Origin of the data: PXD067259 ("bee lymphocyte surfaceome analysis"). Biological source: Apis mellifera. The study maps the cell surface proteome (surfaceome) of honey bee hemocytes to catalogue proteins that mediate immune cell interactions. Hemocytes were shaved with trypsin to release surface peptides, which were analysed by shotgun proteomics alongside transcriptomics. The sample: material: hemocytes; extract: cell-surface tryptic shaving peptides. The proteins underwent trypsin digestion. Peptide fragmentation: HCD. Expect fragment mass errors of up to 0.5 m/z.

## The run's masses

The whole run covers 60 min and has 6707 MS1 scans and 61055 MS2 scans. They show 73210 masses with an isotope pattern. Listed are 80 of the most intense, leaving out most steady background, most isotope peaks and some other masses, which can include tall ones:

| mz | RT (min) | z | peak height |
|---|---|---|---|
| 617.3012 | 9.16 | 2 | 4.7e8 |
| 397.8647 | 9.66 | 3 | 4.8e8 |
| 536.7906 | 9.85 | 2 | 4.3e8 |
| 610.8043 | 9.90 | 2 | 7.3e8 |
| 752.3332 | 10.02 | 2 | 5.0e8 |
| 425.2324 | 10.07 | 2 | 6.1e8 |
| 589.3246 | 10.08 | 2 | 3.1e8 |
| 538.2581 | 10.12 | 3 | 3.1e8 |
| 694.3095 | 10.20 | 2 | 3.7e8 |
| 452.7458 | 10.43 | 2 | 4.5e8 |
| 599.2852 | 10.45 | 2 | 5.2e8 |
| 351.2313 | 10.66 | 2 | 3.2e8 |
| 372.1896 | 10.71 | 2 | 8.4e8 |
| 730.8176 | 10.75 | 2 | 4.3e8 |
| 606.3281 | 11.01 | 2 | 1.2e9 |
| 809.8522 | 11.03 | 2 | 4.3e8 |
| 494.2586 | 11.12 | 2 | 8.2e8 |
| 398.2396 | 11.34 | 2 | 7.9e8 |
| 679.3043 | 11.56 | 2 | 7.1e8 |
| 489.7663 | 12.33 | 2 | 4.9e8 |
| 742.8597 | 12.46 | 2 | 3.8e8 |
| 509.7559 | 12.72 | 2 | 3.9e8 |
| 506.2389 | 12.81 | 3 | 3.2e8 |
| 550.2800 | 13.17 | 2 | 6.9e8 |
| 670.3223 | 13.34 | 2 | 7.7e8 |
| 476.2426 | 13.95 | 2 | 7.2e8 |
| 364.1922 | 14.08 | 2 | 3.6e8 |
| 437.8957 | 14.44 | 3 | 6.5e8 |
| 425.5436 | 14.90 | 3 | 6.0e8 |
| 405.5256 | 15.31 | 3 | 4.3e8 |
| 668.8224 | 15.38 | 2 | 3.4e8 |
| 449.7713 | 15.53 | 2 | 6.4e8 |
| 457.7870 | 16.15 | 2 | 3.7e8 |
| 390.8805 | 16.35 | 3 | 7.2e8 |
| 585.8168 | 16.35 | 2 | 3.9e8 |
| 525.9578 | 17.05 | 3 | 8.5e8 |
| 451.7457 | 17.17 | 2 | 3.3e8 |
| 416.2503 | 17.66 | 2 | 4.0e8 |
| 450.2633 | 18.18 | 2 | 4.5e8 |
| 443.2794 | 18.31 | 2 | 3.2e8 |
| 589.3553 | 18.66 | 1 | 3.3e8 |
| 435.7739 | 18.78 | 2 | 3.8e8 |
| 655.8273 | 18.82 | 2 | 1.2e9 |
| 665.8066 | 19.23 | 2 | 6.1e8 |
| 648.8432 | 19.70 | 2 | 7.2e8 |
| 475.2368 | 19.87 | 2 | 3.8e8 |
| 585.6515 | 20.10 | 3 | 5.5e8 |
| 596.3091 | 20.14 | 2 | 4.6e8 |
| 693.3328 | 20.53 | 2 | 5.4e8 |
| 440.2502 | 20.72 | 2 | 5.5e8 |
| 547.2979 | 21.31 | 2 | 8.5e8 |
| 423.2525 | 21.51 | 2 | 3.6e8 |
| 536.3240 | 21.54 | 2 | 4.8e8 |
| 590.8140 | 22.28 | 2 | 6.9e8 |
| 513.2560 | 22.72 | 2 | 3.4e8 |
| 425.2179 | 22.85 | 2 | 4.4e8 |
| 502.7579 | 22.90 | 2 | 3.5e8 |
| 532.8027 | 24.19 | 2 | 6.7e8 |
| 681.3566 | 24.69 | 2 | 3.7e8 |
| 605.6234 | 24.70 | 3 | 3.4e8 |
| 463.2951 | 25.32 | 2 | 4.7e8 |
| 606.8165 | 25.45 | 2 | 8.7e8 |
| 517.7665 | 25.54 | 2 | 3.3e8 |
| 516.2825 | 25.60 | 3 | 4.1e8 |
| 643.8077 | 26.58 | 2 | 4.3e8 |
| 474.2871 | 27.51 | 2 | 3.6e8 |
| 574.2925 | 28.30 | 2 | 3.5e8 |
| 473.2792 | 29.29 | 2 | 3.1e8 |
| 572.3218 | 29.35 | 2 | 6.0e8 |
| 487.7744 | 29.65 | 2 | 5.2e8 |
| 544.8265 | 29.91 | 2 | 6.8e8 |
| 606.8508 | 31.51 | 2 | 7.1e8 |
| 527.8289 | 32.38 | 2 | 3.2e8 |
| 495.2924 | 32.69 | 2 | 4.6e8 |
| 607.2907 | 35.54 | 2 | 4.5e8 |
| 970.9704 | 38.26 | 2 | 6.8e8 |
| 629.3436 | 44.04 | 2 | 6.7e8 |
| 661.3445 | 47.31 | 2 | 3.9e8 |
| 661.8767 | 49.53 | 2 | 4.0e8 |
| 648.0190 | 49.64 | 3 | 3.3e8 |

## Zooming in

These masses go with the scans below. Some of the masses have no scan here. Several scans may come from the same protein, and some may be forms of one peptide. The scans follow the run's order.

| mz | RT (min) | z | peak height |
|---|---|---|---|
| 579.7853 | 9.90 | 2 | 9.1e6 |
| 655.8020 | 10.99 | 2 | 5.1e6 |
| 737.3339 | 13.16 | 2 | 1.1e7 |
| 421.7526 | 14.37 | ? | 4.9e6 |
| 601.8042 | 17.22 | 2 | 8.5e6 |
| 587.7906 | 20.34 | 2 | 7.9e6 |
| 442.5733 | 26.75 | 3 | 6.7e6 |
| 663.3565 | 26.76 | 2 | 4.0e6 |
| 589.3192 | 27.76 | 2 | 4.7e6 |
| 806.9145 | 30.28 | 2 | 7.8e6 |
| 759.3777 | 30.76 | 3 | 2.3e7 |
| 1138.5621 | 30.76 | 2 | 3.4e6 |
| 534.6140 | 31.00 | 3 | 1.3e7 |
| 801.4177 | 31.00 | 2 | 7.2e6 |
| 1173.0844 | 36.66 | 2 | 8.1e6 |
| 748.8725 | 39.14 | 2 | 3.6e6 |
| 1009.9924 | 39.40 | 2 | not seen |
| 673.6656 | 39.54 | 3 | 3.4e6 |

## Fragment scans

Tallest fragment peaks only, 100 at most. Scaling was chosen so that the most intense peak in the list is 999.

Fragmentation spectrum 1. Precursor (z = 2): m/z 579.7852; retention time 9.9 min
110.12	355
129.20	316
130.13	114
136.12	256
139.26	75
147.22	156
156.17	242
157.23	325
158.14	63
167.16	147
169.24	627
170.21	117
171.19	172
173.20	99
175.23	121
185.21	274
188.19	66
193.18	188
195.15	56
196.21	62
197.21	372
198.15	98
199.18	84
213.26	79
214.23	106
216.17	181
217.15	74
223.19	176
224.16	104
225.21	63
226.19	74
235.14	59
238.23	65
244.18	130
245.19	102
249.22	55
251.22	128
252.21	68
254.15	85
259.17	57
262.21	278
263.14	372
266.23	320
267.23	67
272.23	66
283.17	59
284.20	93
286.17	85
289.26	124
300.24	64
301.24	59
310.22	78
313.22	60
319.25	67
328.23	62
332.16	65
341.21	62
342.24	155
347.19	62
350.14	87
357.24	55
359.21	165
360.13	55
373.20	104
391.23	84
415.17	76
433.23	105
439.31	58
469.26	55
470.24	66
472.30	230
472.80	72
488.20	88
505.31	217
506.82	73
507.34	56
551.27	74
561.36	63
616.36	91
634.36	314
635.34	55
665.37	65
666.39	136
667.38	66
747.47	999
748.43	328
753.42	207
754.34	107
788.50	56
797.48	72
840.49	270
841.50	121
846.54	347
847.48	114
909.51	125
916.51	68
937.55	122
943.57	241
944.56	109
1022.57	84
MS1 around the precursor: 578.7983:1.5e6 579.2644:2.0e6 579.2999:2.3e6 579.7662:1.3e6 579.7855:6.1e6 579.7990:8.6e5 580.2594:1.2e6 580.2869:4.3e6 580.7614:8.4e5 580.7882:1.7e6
Fragment annotation:
- 747.47: y6
- 846.54: y7
- 748.43: y6 13C
- 129.20: b2
- 634.36: y5
- 262.21: y2
- 943.57: y8
- 472.30: y8²⁺
- 505.31: y4
- 216.17: b3
- 147.22: y1
- 244.18: y2-H2O
- 847.48: y7 13C
- 944.56: y8 13C
- 616.36: y5-H2O
- 391.23: y3
- 188.19: a3
- 313.22: b4
- 507.34: b6-H2O
- 635.34: y5 13C
Top hit: AGSPVLENEDK (confidence 99%)

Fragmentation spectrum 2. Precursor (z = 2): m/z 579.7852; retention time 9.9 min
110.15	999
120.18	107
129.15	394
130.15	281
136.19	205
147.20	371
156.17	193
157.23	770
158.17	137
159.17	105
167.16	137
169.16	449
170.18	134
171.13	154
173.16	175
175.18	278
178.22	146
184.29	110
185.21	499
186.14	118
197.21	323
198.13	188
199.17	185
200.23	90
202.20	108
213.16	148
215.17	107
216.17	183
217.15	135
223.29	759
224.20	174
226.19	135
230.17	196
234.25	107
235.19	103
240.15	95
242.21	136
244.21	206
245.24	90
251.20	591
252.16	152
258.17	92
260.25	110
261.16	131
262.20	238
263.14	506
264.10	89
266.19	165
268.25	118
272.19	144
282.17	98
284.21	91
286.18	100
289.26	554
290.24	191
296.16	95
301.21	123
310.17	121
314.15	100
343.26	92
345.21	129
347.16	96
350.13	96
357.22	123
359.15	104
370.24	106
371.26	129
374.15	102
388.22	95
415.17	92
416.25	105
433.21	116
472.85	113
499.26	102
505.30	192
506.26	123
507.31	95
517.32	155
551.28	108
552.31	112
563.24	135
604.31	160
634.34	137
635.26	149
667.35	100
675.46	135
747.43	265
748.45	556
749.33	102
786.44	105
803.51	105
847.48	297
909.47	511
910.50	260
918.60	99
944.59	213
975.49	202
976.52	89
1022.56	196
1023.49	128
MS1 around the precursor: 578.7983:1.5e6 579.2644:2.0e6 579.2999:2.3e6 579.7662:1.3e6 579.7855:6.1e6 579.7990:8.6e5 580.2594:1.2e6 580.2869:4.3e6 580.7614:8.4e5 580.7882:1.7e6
The same precursor as scan 1 and at about the same time. Recurring here: that scan's b2, b3, y1, y2, y4, y5 and y6.
Fragment annotation:
- 129.15: b2
- 147.20: y1
- 747.43: y6
- 262.20: y2
- 505.30: y4
- 216.17: b3
- 634.34: y5
Top hit: AGSPVLENEDK (confidence 90%)

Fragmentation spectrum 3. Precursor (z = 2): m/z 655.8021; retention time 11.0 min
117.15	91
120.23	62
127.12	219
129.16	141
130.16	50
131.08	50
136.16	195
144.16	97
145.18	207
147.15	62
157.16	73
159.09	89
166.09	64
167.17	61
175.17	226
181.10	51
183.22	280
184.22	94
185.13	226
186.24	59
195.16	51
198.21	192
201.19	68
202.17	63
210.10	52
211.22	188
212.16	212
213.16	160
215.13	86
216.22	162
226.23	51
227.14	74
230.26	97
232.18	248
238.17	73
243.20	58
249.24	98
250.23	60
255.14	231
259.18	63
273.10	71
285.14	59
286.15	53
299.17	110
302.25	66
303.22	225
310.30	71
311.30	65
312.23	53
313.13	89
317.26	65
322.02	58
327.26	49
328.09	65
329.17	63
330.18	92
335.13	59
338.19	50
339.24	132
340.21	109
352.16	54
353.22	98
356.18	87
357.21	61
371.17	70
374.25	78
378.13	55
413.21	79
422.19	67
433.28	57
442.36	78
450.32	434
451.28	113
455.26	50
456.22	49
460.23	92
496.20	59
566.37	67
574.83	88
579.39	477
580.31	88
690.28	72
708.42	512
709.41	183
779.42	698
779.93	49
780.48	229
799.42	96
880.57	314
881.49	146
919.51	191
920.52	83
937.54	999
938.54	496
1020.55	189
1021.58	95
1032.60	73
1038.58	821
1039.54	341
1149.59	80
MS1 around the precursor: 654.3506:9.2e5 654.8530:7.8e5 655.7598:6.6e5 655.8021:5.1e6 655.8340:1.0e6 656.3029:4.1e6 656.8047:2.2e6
Fragment annotation:
- 937.54: y9
- 1038.58: y10
- 779.42: y7
- 708.42: y6
- 938.54: y9 13C
- 579.39: y5
- 450.32: y4
- 1039.54: y10 13C
- 880.57: y8
- 232.18: y2
- 255.14: b3-H2O
- 175.17: y1
- 303.22: y3
- 127.12: b2-H2O
- 145.18: b2
- 919.51: y9-H2O
- 1020.55: y10-H2O
- 709.41: y6 13C
- 881.49: y8 13C
- 451.28: y4 13C
- 117.15: a2
- 580.31: y5 13C
- 356.18: b4-H2O
- 215.13: y2-NH3
- 1149.59: y11-NH3
- 413.21: b5-H2O
- 374.25: b4
- 157.16: y1-H2O
- 273.10: b3
- 120.23: Imm-F
- 433.28: y4-NH3
Top hit: GSQTGTAEEFAGR (confidence 99%)

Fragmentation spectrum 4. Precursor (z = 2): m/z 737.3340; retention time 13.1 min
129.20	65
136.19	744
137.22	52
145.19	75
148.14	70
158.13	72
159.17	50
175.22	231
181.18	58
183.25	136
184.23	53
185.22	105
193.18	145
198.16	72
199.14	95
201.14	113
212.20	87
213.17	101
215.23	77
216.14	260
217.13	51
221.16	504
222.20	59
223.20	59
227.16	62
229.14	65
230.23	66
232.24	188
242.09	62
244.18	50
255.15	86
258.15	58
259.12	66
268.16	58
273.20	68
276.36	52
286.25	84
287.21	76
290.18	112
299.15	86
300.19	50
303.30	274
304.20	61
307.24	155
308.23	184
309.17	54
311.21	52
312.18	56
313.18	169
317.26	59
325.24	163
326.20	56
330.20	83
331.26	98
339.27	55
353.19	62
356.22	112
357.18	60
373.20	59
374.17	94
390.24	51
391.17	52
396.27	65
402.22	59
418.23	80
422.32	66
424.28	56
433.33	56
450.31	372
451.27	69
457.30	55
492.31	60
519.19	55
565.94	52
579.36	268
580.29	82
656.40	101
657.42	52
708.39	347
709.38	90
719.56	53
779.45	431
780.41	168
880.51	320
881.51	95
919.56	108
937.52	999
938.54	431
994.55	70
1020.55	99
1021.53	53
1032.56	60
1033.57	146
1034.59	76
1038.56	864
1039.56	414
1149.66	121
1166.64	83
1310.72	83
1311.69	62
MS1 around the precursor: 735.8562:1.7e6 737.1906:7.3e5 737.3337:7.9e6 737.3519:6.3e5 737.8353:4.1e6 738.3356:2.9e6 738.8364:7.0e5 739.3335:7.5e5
Against scan 3, this peptide measures about 163.06 Da heavier. Recurring here: scan 3's y3, y4, y5, y6, y7, y8, y9 and y10. Shifted by that mass: scan 3's b2 to 308.23 (b3 here).
Fragment annotation:
- 937.52: y9
- 1038.56: y10
- 221.16: b2
- 938.54: y9 13C
- 779.45: y7
- 1039.56: y10 13C
- 450.31: y4
- 708.39: y6
- 880.51: y8
- 303.30: y3
- 579.36: y5
- 175.22: y1
- 232.24: y2
- 308.23: b3
- 780.41: y7 13C
- 193.18: a2
- 1149.66: y11-NH3
- 290.18: b3-H2O
- 919.56: y9-H2O
- 1020.55: y10-H2O
- 881.51: y8 13C
- 709.38: y6 13C
- 286.25: y3-NH3
- 1310.72: y13
- 1166.64: y11
- 580.29: y5 13C
- 418.23: b4-H2O
- 215.23: y2-NH3
- 158.13: y1-NH3
- 451.27: y4 13C
- 1311.69: y13 13C
- 433.33: y4-NH3
- 390.24: y7²⁺
Top hit: YGSQTGTAEEFAGR (confidence 99%)

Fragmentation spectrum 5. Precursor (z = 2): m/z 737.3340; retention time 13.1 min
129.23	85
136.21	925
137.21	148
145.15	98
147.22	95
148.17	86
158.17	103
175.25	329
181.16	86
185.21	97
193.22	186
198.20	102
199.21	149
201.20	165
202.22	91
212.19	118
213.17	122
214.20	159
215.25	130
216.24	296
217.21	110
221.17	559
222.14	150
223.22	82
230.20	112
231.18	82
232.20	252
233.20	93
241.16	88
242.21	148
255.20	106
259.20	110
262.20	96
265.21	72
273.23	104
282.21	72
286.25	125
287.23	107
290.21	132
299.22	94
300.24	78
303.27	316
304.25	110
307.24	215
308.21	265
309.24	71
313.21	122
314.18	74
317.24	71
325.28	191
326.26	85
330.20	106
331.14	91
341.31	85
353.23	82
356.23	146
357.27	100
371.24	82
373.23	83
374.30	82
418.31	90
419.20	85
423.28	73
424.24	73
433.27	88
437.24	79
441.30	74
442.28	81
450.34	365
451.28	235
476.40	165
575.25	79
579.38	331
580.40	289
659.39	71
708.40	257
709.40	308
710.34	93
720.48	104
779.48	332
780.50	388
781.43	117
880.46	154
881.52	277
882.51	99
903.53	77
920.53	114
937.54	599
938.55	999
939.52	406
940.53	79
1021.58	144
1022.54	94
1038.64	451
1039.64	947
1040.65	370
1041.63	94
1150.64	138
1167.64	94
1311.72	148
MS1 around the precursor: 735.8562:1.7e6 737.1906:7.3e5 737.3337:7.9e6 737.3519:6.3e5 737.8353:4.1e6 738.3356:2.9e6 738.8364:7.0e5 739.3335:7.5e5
Same precursor as scan 4 and at about the same time. The peaks in common include that scan's y3, y4, y5, y6, y7, y8, y9 and y10.
Fragment annotation:
- 937.54: y9
- 221.17: b2
- 1038.64: y10
- 450.34: y4
- 779.48: y7
- 579.38: y5
- 175.25: y1
- 303.27: y3
- 308.21: b3
- 708.40: y6
- 232.20: y2
- 193.22: a2
- 214.20: y2-H2O
- 880.46: y8
- 1021.58: y10-NH3
- 290.21: b3-H2O
- 286.25: y3-NH3
- 920.53: y9-NH3
- 158.17: y1-NH3
- 1022.54: y10-NH3 13C
- 418.31: b4-H2O
- 433.27: y4-NH3
Top hit: YGSQTGTAEEFAGR (confidence 99%)

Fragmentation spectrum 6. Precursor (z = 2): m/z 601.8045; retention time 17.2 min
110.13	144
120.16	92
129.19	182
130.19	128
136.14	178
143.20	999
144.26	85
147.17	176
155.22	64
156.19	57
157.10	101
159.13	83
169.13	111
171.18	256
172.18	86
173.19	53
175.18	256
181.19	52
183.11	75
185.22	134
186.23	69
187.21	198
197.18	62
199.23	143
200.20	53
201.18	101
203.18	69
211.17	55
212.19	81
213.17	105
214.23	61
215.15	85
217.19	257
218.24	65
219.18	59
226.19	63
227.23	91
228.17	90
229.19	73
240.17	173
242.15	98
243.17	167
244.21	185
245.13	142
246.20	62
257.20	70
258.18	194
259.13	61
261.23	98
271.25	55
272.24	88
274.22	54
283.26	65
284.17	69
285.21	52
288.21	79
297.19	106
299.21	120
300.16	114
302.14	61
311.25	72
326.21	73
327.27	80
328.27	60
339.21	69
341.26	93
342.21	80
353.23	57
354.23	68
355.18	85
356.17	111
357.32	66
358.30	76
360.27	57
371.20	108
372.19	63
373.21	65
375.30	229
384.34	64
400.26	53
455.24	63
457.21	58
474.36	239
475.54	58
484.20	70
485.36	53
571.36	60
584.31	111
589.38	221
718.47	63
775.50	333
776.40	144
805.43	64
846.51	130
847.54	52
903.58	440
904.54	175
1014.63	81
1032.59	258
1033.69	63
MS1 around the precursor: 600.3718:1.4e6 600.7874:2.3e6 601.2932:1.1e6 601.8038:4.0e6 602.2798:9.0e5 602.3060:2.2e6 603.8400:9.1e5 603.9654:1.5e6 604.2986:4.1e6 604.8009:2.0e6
Fragment annotation:
- 143.20: a2
- 903.58: y9
- 775.50: y7
- 1032.59: y10
- 171.18: b2
- 175.18: y1
- 474.36: y4
- 375.30: y3
- 589.38: y5
- 904.54: y9 13C
- 776.40: y7 13C
- 846.51: y8
- 157.10: y1-H2O
- 272.24: a3
- 288.21: y2
- 358.30: y3-NH3
- 339.21: b4-H2O
- 718.47: y6
- 1033.69: y10 13C
- 571.36: y5-H2O
- 475.54: y4 13C
- 271.25: y2-NH3
- 400.26: a5
- 847.54: y8 13C
Top hit: GIEGAGEDVSIR (confidence 99%)

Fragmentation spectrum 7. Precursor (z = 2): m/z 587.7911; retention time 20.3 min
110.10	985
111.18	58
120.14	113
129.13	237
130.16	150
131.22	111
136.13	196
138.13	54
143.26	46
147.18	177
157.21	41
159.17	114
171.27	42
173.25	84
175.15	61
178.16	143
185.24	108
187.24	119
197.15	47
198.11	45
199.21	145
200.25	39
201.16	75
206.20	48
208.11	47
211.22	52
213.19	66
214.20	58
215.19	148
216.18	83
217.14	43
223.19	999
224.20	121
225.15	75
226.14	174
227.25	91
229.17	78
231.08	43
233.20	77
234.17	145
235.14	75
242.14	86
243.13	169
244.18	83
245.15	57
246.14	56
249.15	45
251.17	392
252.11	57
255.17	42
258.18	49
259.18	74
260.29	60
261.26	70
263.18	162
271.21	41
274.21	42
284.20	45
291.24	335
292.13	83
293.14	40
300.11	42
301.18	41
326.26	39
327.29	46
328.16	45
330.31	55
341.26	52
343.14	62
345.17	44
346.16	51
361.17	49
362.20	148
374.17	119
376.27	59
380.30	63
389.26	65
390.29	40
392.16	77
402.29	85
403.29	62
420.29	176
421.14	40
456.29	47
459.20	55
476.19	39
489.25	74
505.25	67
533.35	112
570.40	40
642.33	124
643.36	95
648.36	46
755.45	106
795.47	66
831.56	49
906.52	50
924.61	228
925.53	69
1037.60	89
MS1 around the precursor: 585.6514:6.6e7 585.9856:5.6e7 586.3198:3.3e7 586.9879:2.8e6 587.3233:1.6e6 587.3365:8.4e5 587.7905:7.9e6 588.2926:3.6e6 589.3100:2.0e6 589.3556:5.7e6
Fragment annotation:
- 223.19: a2
- 251.17: b2
- 291.24: y3
- 129.13: y1-H2O
- 924.61: y8
- 147.18: y1
- 420.29: y4
- 362.20: b3-H2O
- 234.17: y2
- 642.33: b5
- 120.14: Imm-F
- 533.35: y5
- 755.45: b6
- 1037.60: y9
- 402.29: y4-H2O
- 233.20: b2-H2O
- 925.53: y8 13C
- 795.47: y7
- 380.30: b3
- 906.52: y8-H2O
- 648.36: y6
- 274.21: y3-NH3
- 421.14: y4 13C
Top hit: HIEFDIEGSK (confidence 99%)

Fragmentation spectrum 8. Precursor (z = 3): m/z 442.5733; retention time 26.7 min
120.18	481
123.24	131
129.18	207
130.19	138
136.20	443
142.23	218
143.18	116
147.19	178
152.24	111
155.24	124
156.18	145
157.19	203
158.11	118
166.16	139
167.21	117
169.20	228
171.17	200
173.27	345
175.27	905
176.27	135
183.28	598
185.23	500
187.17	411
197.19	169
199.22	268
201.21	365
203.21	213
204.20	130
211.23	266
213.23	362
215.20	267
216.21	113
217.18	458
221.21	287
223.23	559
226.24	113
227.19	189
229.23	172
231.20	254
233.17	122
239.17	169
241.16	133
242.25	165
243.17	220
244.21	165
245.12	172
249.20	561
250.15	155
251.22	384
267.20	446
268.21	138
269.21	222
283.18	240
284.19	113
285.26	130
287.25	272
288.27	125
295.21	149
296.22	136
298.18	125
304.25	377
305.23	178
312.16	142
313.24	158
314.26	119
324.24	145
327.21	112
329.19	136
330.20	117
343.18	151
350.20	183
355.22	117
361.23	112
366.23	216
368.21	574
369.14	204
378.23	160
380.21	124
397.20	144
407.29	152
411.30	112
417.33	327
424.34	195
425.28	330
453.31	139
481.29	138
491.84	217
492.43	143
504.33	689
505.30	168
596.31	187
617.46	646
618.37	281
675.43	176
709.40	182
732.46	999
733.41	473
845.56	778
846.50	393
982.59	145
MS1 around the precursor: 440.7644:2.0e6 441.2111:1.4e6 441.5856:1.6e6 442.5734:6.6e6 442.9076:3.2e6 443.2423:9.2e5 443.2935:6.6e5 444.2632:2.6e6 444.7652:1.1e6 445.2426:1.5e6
Fragment annotation:
- 732.46: y6
- 175.27: y1
- 845.56: y7
- 504.33: y4
- 617.46: y5
- 733.41: y6 13C
- 187.17: a2
- 846.50: y7 13C
- 304.25: y2
- 417.33: y3
- 618.37: y5 13C
- 287.25: y2-NH3
- 215.20: b2
- 491.84: y8²⁺
- 157.19: y1-H2O
- 709.40: b6
- 197.19: b2-H2O
- 505.30: y4 13C
- 982.59: y8
- 481.29: b4
- 241.16: b4²⁺
- 355.22: b6²⁺
Top hit: LTEHIDLSIER (confidence 99%)

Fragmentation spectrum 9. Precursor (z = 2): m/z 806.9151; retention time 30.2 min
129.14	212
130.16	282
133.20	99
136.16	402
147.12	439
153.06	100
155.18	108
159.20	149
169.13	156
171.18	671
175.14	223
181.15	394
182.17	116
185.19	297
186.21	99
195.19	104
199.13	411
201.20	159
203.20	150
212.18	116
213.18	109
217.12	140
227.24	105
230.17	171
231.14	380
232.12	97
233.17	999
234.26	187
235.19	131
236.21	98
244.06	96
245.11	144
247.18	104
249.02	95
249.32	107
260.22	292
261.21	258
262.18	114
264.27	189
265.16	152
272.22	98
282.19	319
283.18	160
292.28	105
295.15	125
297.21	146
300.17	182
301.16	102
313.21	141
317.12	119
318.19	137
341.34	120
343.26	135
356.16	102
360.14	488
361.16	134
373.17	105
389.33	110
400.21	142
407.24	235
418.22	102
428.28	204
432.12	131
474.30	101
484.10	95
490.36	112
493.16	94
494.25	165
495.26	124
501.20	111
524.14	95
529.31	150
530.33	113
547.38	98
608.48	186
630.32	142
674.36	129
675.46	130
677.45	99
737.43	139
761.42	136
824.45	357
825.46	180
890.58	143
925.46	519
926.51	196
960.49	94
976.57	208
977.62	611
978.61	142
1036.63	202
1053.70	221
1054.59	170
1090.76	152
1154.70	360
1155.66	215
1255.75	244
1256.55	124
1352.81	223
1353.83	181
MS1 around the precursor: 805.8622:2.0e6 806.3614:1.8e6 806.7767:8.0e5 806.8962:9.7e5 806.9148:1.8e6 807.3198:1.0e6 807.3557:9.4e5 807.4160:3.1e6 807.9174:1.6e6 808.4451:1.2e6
Fragment annotation:
- 233.17: a2
- 925.46: y8
- 147.12: y1
- 1154.70: y10
- 824.45: y7
- 260.22: y2
- 130.16: y1-NH3
- 1255.75: y11
- 407.24: y3
- 1352.81: y12
- 1053.70: y9
- 1155.66: y10 13C
- 129.14: y1-H2O
- 926.51: y8 13C
- 608.48: y5
- 1353.83: y12 13C
- 825.46: y7 13C
- 1054.59: y9 13C
- 494.25: y4
- 737.43: y6
- 1256.55: y11 13C
- 389.33: y3-H2O
Top hit: IFPTTQTSENSFIK (confidence 99%)

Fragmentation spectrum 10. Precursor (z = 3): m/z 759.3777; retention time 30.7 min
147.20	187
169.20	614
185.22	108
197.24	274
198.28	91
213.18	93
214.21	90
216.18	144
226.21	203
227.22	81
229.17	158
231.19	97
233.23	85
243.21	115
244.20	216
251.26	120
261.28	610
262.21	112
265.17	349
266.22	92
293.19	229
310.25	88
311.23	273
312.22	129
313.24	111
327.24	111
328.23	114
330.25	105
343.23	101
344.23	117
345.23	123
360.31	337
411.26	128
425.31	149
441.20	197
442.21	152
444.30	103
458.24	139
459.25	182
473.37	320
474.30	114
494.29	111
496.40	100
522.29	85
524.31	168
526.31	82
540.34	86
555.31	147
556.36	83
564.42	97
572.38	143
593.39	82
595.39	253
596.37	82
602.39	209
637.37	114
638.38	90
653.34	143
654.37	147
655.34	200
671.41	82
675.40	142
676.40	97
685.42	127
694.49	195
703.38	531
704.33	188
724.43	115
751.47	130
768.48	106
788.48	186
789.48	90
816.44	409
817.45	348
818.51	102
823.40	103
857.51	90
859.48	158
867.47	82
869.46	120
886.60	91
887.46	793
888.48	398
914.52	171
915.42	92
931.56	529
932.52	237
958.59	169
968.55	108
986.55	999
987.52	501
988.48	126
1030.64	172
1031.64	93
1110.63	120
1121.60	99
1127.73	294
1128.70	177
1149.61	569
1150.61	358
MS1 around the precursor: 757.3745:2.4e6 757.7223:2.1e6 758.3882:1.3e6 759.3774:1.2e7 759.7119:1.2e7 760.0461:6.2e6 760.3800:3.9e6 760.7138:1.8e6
Fragment annotation:
- 986.55: b9
- 887.46: b8
- 261.28: y2
- 1149.61: b10
- 703.38: b6 or y6
- 931.56: y8
- 987.52: b9 13C
- 816.44: b7
- 888.48: b8 13C
- 1150.61: b10 13C
- 265.17: a2
- 360.31: y3
- 473.37: y4
- 1127.73: y10
- 932.52: y8 13C
- 293.19: b2
- 244.20: y2-NH3
- 602.39: y5
- 147.20: y1
- 788.48: a7
- 1128.70: y10 13C
- 1030.64: y9
- 914.52: y8-NH3
- 859.48: a8
- 675.40: a6
- 685.42: y6-H2O or b6-H2O
- 869.46: b8-H2O
- 243.21: y2-H2O
- 474.30: y4 13C
- 968.55: b9-H2O
- 444.30: b8²⁺
- 564.42: y10²⁺
- 1031.64: y9 13C
- 915.42: y8-NH3 13C
Top hit: YETGDHLAVYPVNNTELVNK (confidence 99%)

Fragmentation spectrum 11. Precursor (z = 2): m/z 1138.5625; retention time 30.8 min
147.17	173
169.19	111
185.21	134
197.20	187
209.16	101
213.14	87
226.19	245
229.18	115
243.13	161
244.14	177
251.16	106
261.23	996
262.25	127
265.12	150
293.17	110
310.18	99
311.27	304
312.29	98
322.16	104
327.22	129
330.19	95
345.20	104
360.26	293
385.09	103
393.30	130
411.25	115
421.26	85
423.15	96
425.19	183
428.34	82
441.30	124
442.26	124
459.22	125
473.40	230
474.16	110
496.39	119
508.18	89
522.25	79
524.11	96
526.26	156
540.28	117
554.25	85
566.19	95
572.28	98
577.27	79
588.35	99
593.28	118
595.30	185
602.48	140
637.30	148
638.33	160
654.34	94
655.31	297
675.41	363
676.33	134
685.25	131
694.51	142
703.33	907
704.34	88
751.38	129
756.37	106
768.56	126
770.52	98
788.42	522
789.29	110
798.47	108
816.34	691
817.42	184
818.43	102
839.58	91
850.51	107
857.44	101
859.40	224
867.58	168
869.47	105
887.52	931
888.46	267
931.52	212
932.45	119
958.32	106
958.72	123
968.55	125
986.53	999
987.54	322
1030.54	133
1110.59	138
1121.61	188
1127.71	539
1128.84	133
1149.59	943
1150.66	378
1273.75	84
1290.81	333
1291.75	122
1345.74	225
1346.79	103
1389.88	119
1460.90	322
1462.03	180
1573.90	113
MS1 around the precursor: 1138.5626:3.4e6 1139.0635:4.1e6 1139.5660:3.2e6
The same neutral mass as scan 10, at another charge and at about the same time. The peaks in common include that scan's y1, y2, y3, y4, y5, y8, y9 and y10.
Fragment annotation:
- 986.53: b9
- 261.23: y2
- 1149.59: b10
- 887.52: b8
- 703.33: b6
- 816.34: b7
- 1127.71: y10
- 788.42: a7
- 1150.66: b10 13C
- 675.41: a6
- 1290.81: y11
- 1460.90: y13
- 987.54: b9 13C
- 360.26: y3
- 888.46: b8 13C
- 473.40: y4
- 1345.74: b12
- 859.40: a8
- 931.52: y8
- 1121.61: a10
- 1462.03: y13 13C
- 147.17: y1
- 265.12: a2
- 602.48: y5
- 1030.54: y9
- 1128.84: y10 13C
- 685.25: b6-H2O
- 968.55: b9-H2O
- 1291.75: y11 13C
- 932.45: y8 13C
- 1389.88: y12
- 1573.90: y14
- 293.17: b2
- 798.47: b7-H2O
- 869.47: b8-H2O
- 1346.79: b12 13C
- 566.19: b5
- 704.34: b6 13C
- 1273.75: y11-NH3
Top hit: YETGDHLAVYPVNNTELVNK (confidence 99%)

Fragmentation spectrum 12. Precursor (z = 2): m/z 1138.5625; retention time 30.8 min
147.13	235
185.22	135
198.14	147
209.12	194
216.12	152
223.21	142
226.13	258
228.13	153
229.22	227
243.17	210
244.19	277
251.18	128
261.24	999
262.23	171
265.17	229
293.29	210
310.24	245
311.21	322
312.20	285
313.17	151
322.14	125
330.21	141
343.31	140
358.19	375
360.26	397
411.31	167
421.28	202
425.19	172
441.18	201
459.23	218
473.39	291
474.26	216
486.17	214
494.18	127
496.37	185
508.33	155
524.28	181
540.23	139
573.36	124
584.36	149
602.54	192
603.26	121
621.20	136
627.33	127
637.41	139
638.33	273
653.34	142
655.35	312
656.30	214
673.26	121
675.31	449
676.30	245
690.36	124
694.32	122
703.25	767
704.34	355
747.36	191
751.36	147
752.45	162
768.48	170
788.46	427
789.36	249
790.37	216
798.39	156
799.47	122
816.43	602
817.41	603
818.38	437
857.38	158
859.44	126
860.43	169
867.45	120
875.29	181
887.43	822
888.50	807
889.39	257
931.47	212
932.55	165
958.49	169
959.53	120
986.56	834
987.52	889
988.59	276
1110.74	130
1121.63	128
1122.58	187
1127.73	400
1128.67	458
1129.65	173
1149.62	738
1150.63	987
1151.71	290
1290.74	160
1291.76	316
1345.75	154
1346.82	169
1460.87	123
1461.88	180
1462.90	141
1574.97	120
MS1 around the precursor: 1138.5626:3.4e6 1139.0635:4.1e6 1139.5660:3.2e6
Same precursor as scan 11 and at about the same time. The peaks in common include that scan's y2, y3, y4, y5, y8, y10, y11 and y13.
Fragment annotation:
- 261.24: y2
- 986.56: b9
- 887.43: b8
- 703.25: b6
- 1149.62: b10
- 817.41: y7
- 816.43: b7
- 675.31: a6
- 788.46: a7
- 1127.73: y10
- 360.26: y3
- 704.34: b6 13C
- 473.39: y4
- 244.19: y2-NH3
- 147.13: y1
- 265.17: a2
- 931.47: y8
- 243.17: y2-H2O
- 293.29: b2
- 602.54: y5
- 958.49: a9
- 1290.74: y11
- 798.39: b7-H2O
- 1345.75: b12
- 343.31: y3-NH3
- 1121.63: a10
- 859.44: a8
- 1460.87: y13
Top hit: YETGDHLAVYPVNNTELVNK (confidence 99%)

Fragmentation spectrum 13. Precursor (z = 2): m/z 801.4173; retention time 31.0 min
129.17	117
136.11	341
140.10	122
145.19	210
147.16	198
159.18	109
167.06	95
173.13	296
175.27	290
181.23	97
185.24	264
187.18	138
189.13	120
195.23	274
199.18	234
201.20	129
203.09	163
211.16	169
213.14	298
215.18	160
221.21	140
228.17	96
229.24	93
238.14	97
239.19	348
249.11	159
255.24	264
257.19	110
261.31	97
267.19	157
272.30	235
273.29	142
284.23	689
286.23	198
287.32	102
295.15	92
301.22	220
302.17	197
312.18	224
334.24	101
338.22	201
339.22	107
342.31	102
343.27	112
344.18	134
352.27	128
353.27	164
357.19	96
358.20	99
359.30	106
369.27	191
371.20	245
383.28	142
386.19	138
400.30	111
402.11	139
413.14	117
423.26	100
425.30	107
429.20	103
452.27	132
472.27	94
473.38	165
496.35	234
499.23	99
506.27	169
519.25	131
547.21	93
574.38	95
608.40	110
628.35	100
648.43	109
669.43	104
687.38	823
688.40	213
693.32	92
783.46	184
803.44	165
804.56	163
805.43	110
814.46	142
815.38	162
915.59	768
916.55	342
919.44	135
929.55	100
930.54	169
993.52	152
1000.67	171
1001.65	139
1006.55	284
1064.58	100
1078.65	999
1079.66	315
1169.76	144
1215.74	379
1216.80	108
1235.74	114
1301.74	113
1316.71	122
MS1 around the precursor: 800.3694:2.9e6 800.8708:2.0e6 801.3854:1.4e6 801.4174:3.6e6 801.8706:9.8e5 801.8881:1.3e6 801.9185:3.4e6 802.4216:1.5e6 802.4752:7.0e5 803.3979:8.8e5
Fragment annotation:
- 1078.65: y9
- 687.38: b6 or y6
- 915.59: y8
- 1215.74: y10
- 916.55: y8 13C
- 136.11: Imm-Y
- 1079.66: y9 13C
- 173.13: b2
- 175.27: y1
- 255.24: y2-NH3
- 272.30: y2
- 496.35: a5
- 145.19: a2
- 286.23: b3
- 369.27: b4-H2O or y3-NH3
- 506.27: b5-H2O
- 473.38: y4
- 386.19: y3
- 1316.71: y11
- 608.40: y10²⁺
- 359.30: a4
- 669.43: b6-H2O or y6-H2O
- 574.38: y5
Top hit: TALTHYLDITSNPR (confidence 99%)

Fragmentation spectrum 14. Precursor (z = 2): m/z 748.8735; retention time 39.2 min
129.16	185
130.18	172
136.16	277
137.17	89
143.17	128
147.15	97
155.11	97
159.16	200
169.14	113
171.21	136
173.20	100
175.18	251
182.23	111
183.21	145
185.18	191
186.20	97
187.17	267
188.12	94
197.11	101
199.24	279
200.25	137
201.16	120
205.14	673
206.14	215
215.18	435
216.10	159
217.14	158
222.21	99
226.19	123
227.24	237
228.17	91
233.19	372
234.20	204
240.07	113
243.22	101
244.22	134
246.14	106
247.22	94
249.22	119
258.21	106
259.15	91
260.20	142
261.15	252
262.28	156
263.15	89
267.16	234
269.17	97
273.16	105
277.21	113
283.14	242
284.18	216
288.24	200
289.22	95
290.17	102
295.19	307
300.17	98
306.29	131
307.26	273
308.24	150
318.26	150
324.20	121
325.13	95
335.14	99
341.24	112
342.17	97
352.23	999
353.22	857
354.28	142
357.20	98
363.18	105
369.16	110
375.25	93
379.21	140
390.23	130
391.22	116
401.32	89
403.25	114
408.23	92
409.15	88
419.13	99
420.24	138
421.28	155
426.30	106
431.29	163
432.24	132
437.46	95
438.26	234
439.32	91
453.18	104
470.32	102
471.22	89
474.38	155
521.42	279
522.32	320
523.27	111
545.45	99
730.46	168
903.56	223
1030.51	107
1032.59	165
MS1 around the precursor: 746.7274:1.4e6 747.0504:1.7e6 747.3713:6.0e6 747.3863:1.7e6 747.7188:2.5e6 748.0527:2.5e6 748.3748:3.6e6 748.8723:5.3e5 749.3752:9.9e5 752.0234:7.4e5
Against scan 6, the neutral mass is about 294.14 Da heavier. Shared peaks include that scan's y1, y2, y3, y4, y9 and y10.
Fragment annotation:
- 352.23: b3
- 295.19: b2
- 175.18: y1
- 267.16: a2
- 903.56: y9
- 288.24: y2
- 1032.59: y10
- 474.38: y4
- 324.20: a3
- 277.21: b2-H2O
- 375.25: y3
Top hit: FFGIEGAGEDVSIR (confidence 90%)

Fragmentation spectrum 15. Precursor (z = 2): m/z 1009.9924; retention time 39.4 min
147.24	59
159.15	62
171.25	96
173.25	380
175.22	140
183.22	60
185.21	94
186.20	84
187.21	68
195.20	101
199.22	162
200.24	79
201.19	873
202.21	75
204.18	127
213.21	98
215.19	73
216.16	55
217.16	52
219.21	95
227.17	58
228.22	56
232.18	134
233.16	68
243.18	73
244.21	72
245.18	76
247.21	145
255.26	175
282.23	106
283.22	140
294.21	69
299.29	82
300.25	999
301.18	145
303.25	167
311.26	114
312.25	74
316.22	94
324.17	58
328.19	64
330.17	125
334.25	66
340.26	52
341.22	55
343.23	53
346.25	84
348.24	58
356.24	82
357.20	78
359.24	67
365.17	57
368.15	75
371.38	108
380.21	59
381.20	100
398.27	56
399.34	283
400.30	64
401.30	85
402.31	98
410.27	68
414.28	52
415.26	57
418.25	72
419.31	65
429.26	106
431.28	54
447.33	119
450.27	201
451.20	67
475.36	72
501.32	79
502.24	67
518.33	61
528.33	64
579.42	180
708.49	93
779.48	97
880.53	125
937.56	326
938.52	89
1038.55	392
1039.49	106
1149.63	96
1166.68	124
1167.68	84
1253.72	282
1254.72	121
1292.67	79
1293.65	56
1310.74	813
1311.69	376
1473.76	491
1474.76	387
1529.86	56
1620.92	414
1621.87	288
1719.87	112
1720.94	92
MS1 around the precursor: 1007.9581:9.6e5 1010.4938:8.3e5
Compared with scan 4, the neutral mass is about 545.32 Da heavier. Recurring here: that scan's y5, y6, y7, y8, y9, y10, y11 and y13.
Fragment annotation:
- 300.25: b3
- 201.19: b2
- 1310.74: y13
- 1473.76: y14
- 1620.92: y15
- 1038.55: y10
- 1474.76: y14 13C
- 173.25: a2
- 937.56: y9
- 1621.87: y15 13C
- 399.34: b4
- 1253.72: y12
- 450.27: y4
- 579.42: y5
- 303.25: y3
- 283.22: b3-NH3
- 175.22: y1
- 232.18: y2
- 880.53: y8
- 1166.68: y11
- 1254.72: y12 13C
- 1719.87: y16
- 371.38: a4
- 1039.49: y10 13C
- 282.23: b3-H2O
- 381.20: b4-H2O
- 779.48: y7
- 1149.63: y11-NH3
- 708.49: y6
- 1720.94: y16 13C
- 938.52: y9 13C
- 1167.68: y11 13C
- 1292.67: y13-H2O
- 215.19: y2-NH3
- 451.20: y4 13C
- 400.30: b4 13C
- 528.33: b5-H2O
- 518.33: a5
- 183.22: b2-H2O
Top hit: SLVVFYGSQTGTAEEFAGR (confidence 99%)

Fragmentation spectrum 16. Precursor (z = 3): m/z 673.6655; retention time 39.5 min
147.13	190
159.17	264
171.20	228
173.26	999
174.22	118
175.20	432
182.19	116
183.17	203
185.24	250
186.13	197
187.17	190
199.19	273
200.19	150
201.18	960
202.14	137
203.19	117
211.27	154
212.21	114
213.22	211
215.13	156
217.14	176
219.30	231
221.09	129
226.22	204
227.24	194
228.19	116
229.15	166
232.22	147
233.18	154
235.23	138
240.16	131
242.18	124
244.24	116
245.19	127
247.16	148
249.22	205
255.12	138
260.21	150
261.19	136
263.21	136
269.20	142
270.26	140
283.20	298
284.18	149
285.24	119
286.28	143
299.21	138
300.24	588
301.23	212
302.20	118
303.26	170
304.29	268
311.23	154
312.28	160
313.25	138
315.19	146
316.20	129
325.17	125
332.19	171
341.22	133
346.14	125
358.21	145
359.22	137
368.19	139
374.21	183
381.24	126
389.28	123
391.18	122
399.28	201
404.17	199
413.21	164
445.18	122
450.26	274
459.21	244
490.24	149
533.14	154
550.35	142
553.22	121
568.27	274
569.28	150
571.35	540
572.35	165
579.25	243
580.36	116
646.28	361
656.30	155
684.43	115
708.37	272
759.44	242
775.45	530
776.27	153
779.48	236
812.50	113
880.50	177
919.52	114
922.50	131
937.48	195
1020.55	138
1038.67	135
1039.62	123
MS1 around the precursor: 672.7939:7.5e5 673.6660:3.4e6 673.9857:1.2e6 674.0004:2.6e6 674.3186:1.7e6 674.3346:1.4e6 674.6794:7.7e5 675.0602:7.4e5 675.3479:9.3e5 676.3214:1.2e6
Same neutral mass as scan 15, at another charge and at about the same time. Shared peaks include that scan's y2, y3, y4, y5, y6, y7, y8 and y9.
Fragment annotation:
- 173.26: a2
- 201.18: b2
- 300.24: b3
- 175.20: y1
- 450.26: y4
- 708.37: y6
- 579.25: y5
- 779.48: y7
- 183.17: b2-H2O
- 399.28: b4
- 937.48: y9
- 880.50: y8
- 303.26: y3
- 215.13: y2-NH3
- 232.22: y2
- 580.36: y5 13C
Top hit: SLVVFYGSQTGTAEEFAGR (confidence 99%)

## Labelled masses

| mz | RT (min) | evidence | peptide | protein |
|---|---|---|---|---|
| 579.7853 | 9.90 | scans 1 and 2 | AGSPVLENEDK | NADPH--cytochrome P450 reductase (A0A7M7H363) |
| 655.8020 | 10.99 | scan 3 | GSQTGTAEEFAGR | NADPH--cytochrome P450 reductase (A0A7M7H363) |
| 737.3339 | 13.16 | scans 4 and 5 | YGSQTGTAEEFAGR | NADPH--cytochrome P450 reductase (A0A7M7H363) |
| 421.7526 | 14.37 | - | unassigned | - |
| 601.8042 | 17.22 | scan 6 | GIEGAGEDVSIR | NADPH--cytochrome P450 reductase (A0A7M7H363) |
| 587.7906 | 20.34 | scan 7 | HIEFDIEGSK | NADPH--cytochrome P450 reductase (A0A7M7H363) |
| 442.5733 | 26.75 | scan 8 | LTEHIDLSIER | NADPH--cytochrome P450 reductase (A0A7M7H363) |
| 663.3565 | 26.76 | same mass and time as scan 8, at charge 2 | LTEHIDLSIER | NADPH--cytochrome P450 reductase (A0A7M7H363) |
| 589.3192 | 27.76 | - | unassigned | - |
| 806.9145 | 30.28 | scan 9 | IFPTTQTSENSFIK | NADPH--cytochrome P450 reductase (A0A7M7H363) |
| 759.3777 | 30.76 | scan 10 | YETGDHLAVYPVNNTELVNK | NADPH--cytochrome P450 reductase (A0A7M7H363) |
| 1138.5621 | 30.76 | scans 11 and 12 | YETGDHLAVYPVNNTELVNK | NADPH--cytochrome P450 reductase (A0A7M7H363) |
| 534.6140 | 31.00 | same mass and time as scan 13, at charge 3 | TALTHYLDITSNPR | NADPH--cytochrome P450 reductase (A0A7M7H363) |
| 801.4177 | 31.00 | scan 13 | TALTHYLDITSNPR | NADPH--cytochrome P450 reductase (A0A7M7H363) |
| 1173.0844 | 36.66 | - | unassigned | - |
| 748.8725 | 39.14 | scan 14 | FFGIEGAGEDVSIR | NADPH--cytochrome P450 reductase (A0A7M7H363) |
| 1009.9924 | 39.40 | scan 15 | SLVVFYGSQTGTAEEFAGR | NADPH--cytochrome P450 reductase (A0A7M7H363) |
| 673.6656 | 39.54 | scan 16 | SLVVFYGSQTGTAEEFAGR | NADPH--cytochrome P450 reductase (A0A7M7H363) |

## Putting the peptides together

- Scans 1, 2, 3, 4, 5, 6, 7, 8, 9, 10, 11, 12, 13, 14, 15 and 16: 11 peptides of NADPH--cytochrome P450 reductase (LOC724870, A0A7M7H363). These scans cover residues 17-27, 77-90, 98-116, 249-262, 266-276, 322-331, 334-353 and 389-402 of its 694 residues.